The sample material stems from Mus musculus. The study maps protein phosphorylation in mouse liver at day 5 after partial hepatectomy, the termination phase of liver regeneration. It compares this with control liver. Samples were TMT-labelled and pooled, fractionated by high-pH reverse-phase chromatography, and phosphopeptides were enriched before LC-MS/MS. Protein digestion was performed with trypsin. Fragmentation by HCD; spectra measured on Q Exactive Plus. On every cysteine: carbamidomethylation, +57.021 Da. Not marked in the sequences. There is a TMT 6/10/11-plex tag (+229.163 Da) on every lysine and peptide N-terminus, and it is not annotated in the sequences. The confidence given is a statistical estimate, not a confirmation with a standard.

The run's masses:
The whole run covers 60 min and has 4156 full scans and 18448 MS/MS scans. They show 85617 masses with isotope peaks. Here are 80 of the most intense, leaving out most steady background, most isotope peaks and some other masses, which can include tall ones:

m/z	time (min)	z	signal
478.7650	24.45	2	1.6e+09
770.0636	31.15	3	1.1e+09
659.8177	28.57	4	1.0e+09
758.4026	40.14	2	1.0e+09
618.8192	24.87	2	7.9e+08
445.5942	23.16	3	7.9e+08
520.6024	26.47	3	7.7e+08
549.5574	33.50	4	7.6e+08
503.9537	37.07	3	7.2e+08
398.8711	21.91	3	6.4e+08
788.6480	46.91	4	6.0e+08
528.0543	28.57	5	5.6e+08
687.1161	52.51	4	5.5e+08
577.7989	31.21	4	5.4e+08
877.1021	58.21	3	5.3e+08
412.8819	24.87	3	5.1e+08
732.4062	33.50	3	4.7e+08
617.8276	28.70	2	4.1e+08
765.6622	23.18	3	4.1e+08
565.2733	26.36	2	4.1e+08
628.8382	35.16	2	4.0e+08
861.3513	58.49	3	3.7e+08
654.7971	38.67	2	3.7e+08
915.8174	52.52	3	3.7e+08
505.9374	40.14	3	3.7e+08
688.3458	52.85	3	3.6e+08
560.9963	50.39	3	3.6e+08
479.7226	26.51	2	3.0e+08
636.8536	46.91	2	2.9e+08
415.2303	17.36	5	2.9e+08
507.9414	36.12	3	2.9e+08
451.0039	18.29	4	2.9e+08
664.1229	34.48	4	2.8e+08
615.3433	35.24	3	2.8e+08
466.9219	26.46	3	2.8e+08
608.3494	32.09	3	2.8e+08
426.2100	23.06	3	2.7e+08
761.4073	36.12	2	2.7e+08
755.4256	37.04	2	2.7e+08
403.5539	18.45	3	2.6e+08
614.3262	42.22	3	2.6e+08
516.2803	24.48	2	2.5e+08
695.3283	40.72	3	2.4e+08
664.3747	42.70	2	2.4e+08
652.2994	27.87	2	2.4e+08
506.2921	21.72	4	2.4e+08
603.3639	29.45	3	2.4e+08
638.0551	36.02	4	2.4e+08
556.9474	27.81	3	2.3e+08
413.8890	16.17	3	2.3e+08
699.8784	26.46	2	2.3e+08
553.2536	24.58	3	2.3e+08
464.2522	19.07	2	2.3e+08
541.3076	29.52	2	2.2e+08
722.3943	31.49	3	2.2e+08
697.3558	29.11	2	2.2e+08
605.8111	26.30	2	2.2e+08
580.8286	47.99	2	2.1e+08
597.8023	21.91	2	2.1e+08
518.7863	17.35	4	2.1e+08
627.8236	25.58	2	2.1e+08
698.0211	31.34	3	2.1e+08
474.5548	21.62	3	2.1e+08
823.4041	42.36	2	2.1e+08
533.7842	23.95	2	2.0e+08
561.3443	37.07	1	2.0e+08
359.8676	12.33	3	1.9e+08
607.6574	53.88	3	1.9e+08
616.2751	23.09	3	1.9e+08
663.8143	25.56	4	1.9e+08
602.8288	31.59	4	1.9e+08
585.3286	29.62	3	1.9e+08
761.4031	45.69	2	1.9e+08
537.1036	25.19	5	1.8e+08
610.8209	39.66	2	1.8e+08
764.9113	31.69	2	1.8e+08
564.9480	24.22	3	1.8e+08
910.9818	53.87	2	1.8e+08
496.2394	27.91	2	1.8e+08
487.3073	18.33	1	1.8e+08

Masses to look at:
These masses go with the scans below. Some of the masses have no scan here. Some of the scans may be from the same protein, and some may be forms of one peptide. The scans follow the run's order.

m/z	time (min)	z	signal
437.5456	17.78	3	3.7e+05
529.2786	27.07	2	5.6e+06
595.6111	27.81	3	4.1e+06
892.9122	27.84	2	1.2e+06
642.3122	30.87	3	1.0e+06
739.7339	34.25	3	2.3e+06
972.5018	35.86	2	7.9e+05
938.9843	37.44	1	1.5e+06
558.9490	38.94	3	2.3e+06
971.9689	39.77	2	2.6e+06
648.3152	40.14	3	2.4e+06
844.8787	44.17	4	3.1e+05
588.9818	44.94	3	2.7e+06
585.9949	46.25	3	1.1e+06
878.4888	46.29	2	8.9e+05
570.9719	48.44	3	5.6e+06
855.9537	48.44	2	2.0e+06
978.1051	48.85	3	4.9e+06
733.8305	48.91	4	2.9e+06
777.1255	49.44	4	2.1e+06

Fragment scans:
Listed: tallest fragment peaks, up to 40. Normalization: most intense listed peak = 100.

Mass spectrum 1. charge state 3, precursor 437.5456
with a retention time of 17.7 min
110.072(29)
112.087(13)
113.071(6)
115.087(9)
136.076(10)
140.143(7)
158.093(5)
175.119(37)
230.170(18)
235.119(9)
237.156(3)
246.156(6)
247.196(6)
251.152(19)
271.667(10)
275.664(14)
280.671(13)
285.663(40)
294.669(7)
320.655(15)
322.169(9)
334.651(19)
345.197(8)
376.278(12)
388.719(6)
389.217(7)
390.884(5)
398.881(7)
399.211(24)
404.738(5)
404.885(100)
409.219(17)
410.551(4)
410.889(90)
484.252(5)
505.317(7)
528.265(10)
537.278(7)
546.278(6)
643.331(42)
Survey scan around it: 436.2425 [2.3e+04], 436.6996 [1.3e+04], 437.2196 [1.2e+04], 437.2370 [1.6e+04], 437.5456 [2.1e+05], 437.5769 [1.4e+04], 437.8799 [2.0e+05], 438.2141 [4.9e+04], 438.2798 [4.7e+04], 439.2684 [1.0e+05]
Match: DRS(ph)PHYAR, 99%
Fragment matches:
404.885	parent-H3PO4+++
643.331	y5
285.663	b3-H3PO4++
175.119	y1
110.072	immonium H
251.152	b2++
334.651	b3++
230.170	tag ion
409.219	y3
112.087	immonium R-NH3
136.076	immonium Y
528.265	y4-H2O
235.119	PH internal
322.169	y5++
345.197	b1
546.278	y4
246.156	y2
484.252	b6-H3PO4++
158.093	y1-NH3

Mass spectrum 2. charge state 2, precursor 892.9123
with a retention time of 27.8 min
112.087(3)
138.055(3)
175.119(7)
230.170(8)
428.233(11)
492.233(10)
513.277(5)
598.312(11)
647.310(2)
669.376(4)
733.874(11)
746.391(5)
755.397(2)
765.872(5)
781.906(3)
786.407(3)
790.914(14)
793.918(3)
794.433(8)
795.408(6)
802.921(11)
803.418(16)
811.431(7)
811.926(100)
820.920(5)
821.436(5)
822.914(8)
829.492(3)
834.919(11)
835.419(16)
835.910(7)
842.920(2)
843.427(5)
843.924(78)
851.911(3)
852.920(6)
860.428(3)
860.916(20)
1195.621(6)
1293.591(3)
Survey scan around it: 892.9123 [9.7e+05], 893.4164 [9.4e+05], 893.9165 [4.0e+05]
Match: M(ox)DSIAGS(ph)ERPGPSR, 55%; or M(ox)DS(ph)IAGSERPGPSR, 35%
Fragment matches, assuming the first:
843.924	parent-H3PO4++
860.916	parent-CH4SO++
428.233	b2-CH4SO
598.312	y12-H3PO4++
492.233	b2
230.170	tag ion
175.119	y1
1195.621	y12-H3PO4
513.277	y5
669.376	y6
1293.591	y12
112.087	immonium R-NH3
647.310	y12++

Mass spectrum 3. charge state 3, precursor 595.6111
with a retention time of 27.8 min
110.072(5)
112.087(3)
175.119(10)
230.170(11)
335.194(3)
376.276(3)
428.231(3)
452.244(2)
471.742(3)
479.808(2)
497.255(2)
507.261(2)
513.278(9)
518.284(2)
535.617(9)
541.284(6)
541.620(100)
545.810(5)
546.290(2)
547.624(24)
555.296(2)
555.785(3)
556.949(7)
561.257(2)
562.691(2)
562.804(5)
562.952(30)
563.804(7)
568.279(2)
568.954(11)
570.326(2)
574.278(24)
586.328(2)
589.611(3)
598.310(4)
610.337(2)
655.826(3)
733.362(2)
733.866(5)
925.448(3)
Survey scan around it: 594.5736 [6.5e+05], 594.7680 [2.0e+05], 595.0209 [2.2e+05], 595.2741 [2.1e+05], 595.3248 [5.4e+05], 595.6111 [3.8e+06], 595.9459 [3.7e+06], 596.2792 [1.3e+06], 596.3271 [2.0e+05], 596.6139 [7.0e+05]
Match: M(ox)DS(ph)IAGSERPGPSR, 99%
Fragment matches:
562.952	parent-H3PO4+++
574.278	parent-CH4SO+++
230.170	tag ion
175.119	y1
513.278	y5
563.804	y11++
598.310	y12-H3PO4++
112.087	immonium R-NH3
335.194	y6++
471.742	y9++
589.611	parent-H2O+++
925.448	y9-NH3
655.826	y13-H3PO4++
555.296	y11-NH3++
507.261	y10++
561.257	b3-H3PO4

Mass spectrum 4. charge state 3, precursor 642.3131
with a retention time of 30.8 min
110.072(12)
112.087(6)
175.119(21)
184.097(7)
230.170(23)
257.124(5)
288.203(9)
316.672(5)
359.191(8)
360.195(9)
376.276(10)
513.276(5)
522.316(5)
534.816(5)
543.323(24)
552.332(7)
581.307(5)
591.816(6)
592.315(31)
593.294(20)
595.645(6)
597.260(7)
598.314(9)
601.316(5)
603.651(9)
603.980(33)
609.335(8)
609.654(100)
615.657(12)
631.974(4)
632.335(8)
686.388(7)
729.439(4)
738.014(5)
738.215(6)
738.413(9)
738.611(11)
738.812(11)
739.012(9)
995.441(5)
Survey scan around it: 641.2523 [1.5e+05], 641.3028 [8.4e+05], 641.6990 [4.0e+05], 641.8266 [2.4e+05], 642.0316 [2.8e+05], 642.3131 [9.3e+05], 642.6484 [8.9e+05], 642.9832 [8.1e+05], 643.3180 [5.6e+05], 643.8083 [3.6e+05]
Match: RMDSIAGS(ph)ERPGPSR, 55%; or RMDS(ph)IAGSERPGPSR, 25%; or RMDSIAGSERPGPS(ph)R, 10%
Fragment matches, assuming the first:
609.654	parent-H3PO4+++
230.170	tag ion
175.119	y1
598.314	y12-H3PO4++
632.335	b3
112.087	immonium R-NH3
513.276	y5
316.672	b3++

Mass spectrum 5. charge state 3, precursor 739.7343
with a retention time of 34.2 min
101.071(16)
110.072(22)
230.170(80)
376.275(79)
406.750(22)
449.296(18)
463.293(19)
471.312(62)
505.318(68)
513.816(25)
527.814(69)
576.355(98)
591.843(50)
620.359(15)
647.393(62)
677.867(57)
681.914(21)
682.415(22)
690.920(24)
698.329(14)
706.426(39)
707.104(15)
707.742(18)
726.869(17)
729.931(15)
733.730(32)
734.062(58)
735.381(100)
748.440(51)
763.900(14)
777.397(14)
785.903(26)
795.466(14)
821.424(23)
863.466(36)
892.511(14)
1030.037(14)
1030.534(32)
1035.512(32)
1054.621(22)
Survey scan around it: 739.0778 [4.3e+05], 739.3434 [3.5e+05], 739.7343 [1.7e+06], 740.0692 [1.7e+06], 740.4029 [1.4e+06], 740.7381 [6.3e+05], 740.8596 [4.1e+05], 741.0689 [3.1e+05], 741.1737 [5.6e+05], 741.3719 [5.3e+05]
Match: RLQGQLEQGDDTAAEK, 99%
Fragment matches:
735.381	b11++
576.355	y3
230.170	tag ion
376.275	y1
527.814	b7++
505.318	y2
647.393	y4
734.062	parent-NH3+++
677.867	b10++
748.440	y5
591.843	b8++
863.466	y6
1035.512	y8
733.730	parent-H2O+++
785.903	b12++
821.424	b13++
1054.621	b7
406.750	b5++
463.293	b6++
726.869	b11-NH3++
101.071	immonium Q
620.359	b9++
795.466	b5-NH3
777.397	b12-NH3++

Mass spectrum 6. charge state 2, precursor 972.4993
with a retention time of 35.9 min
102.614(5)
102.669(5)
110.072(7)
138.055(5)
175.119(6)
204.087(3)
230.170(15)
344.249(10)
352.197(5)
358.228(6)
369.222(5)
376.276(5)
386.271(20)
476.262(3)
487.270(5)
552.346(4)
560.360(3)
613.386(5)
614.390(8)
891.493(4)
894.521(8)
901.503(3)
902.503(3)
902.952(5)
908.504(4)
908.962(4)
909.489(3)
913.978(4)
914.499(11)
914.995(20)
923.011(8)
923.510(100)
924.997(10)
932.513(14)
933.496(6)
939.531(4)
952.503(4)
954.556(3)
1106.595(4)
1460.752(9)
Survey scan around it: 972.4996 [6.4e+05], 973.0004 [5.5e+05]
Match: RPS(ph)TSPDVLQGQPPR, 45%; or RPSTS(ph)PDVLQGQPPR, 40%; or RPST(ph)SPDVLQGQPPR, 5%
Fragment matches, assuming the first:
923.510	parent-H3PO4++
386.271	b1
230.170	tag ion
1460.752	y14-H3PO4
894.521	y8
175.119	y1
369.222	y3
352.197	y3-NH3
552.346	b3-H3PO4
952.503	b7-H3PO4
1106.595	y10

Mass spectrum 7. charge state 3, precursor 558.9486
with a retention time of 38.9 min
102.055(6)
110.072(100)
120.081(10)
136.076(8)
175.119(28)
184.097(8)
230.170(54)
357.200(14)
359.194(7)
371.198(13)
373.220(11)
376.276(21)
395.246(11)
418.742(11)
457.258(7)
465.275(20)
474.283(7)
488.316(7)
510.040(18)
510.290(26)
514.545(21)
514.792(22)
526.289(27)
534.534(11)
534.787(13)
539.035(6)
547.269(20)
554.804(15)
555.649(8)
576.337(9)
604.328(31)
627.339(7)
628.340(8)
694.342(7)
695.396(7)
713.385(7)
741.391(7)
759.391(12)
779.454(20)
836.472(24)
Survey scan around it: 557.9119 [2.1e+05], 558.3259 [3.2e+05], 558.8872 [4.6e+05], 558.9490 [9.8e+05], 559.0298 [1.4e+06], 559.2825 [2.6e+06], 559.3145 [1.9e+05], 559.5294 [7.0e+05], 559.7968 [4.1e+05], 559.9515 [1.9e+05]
Match: TGS(ph)FHGPGHLSLR, 95%
Fragment matches:
110.072	immonium H
230.170	tag ion
604.328	b4-H3PO4
175.119	y1
526.289	parent-H3PO4+++
836.472	y8
779.454	y7
371.198	b5-H3PO4++
418.742	y8++
120.081	immonium F
741.391	b5-H3PO4
488.316	y4
457.258	b3-H3PO4

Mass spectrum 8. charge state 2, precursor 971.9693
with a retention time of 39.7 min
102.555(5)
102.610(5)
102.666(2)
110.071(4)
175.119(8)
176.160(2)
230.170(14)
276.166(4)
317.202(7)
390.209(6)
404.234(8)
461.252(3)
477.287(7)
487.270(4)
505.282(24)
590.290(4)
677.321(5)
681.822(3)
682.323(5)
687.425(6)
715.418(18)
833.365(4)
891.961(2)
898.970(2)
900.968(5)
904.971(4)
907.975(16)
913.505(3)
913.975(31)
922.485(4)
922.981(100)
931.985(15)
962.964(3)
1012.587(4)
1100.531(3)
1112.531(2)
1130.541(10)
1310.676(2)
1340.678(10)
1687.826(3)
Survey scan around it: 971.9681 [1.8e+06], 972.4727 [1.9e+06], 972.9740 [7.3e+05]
Match: SSTPLPTVSS(ph)SAENTR, 55%; or SSTPLPTVS(ph)SSAENTR, 40%
Fragment matches, assuming the first:
922.981	parent-H3PO4++
505.282	b3
715.418	b5
230.170	tag ion
1130.541	y11-H3PO4
1340.678	y13-H3PO4
404.234	b2
175.119	y1
317.202	b1
477.287	a3
390.209	y3
687.425	a5
677.321	y6
487.270	b3-H2O
1012.587	b8
276.166	y2
590.290	y5
962.964	parent-H2O++

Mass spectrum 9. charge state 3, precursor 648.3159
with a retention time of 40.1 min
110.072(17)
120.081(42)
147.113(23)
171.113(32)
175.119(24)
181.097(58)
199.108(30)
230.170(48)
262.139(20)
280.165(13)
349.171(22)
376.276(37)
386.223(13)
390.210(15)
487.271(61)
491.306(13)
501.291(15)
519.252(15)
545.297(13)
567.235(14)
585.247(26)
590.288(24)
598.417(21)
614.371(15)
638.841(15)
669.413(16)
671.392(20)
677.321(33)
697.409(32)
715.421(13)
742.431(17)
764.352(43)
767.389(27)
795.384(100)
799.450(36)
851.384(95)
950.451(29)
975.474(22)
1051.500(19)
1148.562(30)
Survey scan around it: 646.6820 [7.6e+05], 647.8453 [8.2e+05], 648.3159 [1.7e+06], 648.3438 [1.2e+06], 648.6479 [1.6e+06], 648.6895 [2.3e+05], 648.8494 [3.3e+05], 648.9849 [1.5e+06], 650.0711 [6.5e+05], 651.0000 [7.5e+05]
Match: S(ph)STPLPTVSSSAENTR, 55%; or SS(ph)TPLPTVSSSAENTR, 35%; or SST(ph)PLPTVSSSAENTR, 5%
Fragment matches, assuming the first:
795.384	b5
851.384	y8
487.271	b3-H3PO4
181.097	TP-H2O internal
230.170	tag ion
764.352	y7
677.321	y6
697.409	b5-H3PO4
171.113	TP-CO internal
199.108	TP internal
1148.562	y11
950.451	y9
767.389	a5
585.247	b3
175.119	y1
590.288	y5
975.474	b7-H2O
1051.500	y10
390.210	y3
519.252	y4
567.235	b3-H2O
386.223	b2-H3PO4

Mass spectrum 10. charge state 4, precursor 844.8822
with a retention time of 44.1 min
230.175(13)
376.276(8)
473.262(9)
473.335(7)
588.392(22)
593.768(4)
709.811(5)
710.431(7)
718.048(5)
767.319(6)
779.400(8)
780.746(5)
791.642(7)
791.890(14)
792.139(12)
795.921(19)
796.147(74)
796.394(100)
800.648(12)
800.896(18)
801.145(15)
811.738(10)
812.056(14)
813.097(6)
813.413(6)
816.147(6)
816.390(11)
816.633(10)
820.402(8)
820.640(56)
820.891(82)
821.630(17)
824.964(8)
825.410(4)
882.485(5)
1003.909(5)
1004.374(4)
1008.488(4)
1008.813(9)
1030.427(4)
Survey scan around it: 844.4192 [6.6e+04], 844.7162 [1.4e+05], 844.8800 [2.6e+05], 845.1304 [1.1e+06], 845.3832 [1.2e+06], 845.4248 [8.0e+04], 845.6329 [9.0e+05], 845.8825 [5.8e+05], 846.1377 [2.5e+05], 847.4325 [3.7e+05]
Match: QNGS(ph)NDS(ph)DRYSDNDEDSKIELK, 20%; or QNGS(ph)NDSDRYS(ph)DNDEDSKIELK, 20%; or QNGSNDS(ph)DRYS(ph)DNDEDSKIELK, 10%; or other, 50%
Fragment matches, assuming the first:
588.392	y6++
820.402	parent-H3PO4++++
824.964	y10++
376.276	y1
710.431	y8++
882.485	y11++

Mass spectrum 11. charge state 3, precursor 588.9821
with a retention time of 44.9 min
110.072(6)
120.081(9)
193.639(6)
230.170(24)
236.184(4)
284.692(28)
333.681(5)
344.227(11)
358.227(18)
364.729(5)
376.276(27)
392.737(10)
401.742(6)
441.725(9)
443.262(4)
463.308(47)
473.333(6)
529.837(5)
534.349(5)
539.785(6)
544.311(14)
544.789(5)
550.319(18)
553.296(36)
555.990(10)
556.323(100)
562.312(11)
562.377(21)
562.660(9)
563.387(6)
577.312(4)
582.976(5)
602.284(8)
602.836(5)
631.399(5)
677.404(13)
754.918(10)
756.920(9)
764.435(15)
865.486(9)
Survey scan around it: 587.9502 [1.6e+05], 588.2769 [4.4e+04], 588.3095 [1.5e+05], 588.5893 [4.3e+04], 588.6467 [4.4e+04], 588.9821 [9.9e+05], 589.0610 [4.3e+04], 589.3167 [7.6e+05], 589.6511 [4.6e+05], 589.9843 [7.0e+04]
Match: RIS(ph)FSTSDVSK, 99%
Fragment matches:
556.323	parent-H3PO4+++
463.308	y2
553.296	b8-H3PO4++
284.692	b3-H3PO4++
376.276	y1
230.170	tag ion
562.377	y3
358.227	b4-H3PO4++
764.435	y5
677.404	y4
120.081	immonium F
865.486	y6
441.725	b5-H2O++
602.284	b8++
193.639	b1++
401.742	b5-H3PO4++
582.976	parent-H2O+++
602.836	b9-H3PO4++
333.681	b3++

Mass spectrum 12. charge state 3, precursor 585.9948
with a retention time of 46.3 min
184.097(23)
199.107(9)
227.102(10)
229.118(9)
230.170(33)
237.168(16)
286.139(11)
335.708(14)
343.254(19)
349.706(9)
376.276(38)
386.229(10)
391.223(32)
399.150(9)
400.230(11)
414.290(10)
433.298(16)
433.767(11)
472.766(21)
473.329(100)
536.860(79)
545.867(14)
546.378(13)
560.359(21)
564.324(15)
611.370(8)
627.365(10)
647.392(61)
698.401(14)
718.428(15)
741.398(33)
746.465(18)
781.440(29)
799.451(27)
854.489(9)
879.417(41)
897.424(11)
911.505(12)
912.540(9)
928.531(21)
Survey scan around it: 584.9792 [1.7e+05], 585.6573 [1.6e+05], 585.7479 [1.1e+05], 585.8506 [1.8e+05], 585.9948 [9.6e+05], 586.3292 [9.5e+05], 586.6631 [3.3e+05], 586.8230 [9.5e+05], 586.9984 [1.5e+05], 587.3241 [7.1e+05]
Match: ALSGS(ph)ATLVSSPK, 55%; or ALS(ph)GSATLVSSPK, 45%
Fragment matches, assuming the first:
473.329	y2
647.392	y4
879.417	b7-H2O
376.276	y1
230.170	tag ion
799.451	b7-H3PO4
560.359	y3
746.465	y5
237.168	y2++
698.401	b6-H3PO4
897.424	b7
627.365	b5-H3PO4
414.290	b2
912.540	b8-H3PO4

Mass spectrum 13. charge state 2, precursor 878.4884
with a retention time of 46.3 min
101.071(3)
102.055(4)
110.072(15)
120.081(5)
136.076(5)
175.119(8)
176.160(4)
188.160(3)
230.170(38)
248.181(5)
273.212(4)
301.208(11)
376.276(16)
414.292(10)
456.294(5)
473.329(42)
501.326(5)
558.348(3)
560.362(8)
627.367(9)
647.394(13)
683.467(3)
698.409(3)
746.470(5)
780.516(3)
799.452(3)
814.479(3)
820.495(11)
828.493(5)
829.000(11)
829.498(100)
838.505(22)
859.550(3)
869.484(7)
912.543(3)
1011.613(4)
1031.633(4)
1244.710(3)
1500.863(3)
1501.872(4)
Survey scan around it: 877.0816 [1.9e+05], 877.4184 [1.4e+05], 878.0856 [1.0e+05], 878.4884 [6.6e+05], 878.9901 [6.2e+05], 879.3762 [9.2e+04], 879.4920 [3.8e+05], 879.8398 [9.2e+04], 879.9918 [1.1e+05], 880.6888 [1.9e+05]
Match: ALSGS(ph)ATLVSSPK, 98%
Fragment matches:
829.498	parent-H3PO4++
473.329	y2
230.170	tag ion
376.276	y1
647.394	y4
301.208	b1
414.292	b2
627.367	b5-H3PO4
560.362	y3
869.484	parent-H2O++
501.326	b3
746.470	y5
273.212	a1
1031.633	y8
1011.613	b9-H3PO4
698.409	b6-H3PO4
859.550	y6
558.348	b4
912.543	b8-H3PO4
799.452	b7-H3PO4
1244.710	y11-H3PO4

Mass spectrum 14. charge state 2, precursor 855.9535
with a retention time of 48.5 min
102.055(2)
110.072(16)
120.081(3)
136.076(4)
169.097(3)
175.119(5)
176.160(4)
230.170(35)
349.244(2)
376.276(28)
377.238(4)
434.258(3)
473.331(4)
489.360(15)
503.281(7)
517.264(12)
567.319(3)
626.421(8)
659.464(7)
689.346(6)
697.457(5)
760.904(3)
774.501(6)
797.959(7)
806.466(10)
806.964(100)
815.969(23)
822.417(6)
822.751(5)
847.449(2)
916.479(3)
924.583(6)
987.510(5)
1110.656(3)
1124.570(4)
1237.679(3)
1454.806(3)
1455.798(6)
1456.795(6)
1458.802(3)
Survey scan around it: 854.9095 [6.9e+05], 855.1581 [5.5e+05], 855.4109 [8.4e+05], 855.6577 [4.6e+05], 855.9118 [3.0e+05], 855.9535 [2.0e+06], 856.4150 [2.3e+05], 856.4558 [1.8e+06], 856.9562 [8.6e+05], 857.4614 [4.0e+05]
Match: FGS(ph)ADNIAHLK, 99%
Fragment matches:
806.964	parent-H3PO4++
230.170	tag ion
376.276	y1
110.072	immonium H
489.360	y2
626.421	y3
503.281	b3-H3PO4
689.346	b5-H3PO4
924.583	y6
697.457	y4
987.510	b8-H3PO4
1124.570	b9-H3PO4
377.238	b1
434.258	b2
120.081	immonium F
1110.656	y8
916.479	b7-H3PO4
847.449	parent-NH3++
349.244	a1

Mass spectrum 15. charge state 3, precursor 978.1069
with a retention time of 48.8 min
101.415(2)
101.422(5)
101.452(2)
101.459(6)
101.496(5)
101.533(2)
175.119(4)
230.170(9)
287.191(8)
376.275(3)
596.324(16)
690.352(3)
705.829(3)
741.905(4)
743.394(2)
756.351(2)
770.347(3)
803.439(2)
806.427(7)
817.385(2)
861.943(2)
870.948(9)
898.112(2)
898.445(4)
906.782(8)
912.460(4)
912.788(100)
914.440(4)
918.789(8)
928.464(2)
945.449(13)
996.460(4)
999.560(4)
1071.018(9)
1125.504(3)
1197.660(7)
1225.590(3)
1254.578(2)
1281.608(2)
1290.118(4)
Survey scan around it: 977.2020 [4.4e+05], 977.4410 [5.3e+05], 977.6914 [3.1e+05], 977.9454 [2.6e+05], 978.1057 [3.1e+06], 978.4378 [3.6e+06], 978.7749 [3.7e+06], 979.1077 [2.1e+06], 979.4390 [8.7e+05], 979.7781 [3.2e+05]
Match: GPPDFS(ph)S(ph)DEEREPTPVLGSGASVGR, 99%
Fragment matches:
596.324	b4
945.449	parent-H3PO4+++
230.170	tag ion
870.948	y17++
287.191	b1
806.427	y16++
1197.660	y13
999.560	y11
741.905	y15++
175.119	y1
690.352	y8
803.439	y9
928.464	y18++
861.943	y17-H2O++
743.394	b5

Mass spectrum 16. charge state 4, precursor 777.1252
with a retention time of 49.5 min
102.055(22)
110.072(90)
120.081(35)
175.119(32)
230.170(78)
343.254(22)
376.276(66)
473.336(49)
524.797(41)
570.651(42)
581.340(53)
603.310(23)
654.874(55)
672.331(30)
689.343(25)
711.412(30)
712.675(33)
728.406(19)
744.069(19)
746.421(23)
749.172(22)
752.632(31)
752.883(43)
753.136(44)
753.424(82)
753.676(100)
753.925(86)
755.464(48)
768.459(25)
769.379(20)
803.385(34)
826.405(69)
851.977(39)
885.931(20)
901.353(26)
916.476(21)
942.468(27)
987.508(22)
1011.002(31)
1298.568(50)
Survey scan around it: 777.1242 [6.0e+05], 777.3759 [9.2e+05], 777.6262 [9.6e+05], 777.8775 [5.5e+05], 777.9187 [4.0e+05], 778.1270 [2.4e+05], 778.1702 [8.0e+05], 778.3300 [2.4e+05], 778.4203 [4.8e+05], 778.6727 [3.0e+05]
Match: FGS(ph)ADNIAHLKDPMEDGPPEEAAR, 90%
Fragment matches:
110.072	immonium H
230.170	tag ion
826.405	y8
1298.568	y12
753.136	parent-H3PO4++++ 2nd isotope
752.883	parent-H3PO4++++ isotope
120.081	immonium F
803.385	b6-H3PO4
175.119	y1
752.632	parent-H3PO4++++
1011.002	y16++
672.331	y6
942.468	y15++
689.343	b5-H3PO4
603.310	b12+++
987.508	b8-H3PO4
102.055	immonium E
916.476	b7-H3PO4
885.931	y14++
769.379	y7

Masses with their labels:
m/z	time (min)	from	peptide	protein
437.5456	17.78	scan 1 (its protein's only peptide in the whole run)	DRS(ph)PHYAR	BC022960 protein (Q8R1X0) (rests on one peptide)
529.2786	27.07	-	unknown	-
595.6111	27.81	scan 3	M(ox)DS(ph)IAGSERPGPSR	Htatsf1
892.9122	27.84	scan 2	M(ox)DSIAGS(ph)ERPGPSR (site uncertain)	Htatsf1
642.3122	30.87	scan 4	RMDSIAGS(ph)ERPGPSR (site uncertain)	Htatsf1
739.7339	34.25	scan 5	RLQGQLEQGDDTAAEK	Abcf1
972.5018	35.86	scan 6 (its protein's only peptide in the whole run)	RPS(ph)TSPDVLQGQPPR (site uncertain)	Ube2j1 (rests on one peptide)
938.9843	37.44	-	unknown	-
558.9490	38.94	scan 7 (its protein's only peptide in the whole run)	TGS(ph)FHGPGHLSLR	Dlc1 (rests on one peptide)
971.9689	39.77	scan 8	SSTPLPTVSS(ph)SAENTR (site uncertain)	Tmpo
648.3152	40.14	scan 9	S(ph)STPLPTVSSSAENTR (site uncertain)	Tmpo
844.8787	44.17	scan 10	QNGS(ph)NDS(ph)DRYSDNDEDSKIELK (only a guess)	Tmpo, if the peptide is right
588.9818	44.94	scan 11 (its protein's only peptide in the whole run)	RIS(ph)FSTSDVSK	Myo9b (rests on one peptide)
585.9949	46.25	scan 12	ALSGS(ph)ATLVSSPK (site uncertain)	Tmcc2
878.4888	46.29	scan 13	ALSGS(ph)ATLVSSPK	Tmcc2
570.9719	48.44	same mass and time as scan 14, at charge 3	FGS(ph)ADNIAHLK	Tmcc2 (or a close relative)
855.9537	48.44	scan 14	FGS(ph)ADNIAHLK	Tmcc2 (or a close relative)
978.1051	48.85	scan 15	GPPDFS(ph)S(ph)DEEREPTPVLGSGASVGR	Tmpo
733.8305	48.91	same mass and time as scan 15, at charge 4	GPPDFS(ph)S(ph)DEEREPTPVLGSGASVGR	Tmpo
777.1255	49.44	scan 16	FGS(ph)ADNIAHLKDPMEDGPPEEAAR	Tmcc2

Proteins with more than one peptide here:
- Scans 2, 3 and 4: 2 peptides of 17S U2 SnRNP complex component HTATSF1 (Htatsf1, Q8BGC0). These scans cover residues 385-399 of its 757 residues.
- Scans 8, 9 and 15: 2 peptides of Lamina-associated polypeptide 2, isoforms beta/delta/epsilon/gamma (Tmpo, Q61029). These scans cover residues 61-85 and 157-172 of its 452 residues. Scan 10 may belong here too.
- Scans 12, 13, 14 and 16: 3 peptides of Transmembrane and coiled-coil domains protein 2 (Tmcc2, Q80W04). These scans cover residues 433-469 of its 706 residues. 1 of the peptides could also come from a close relative.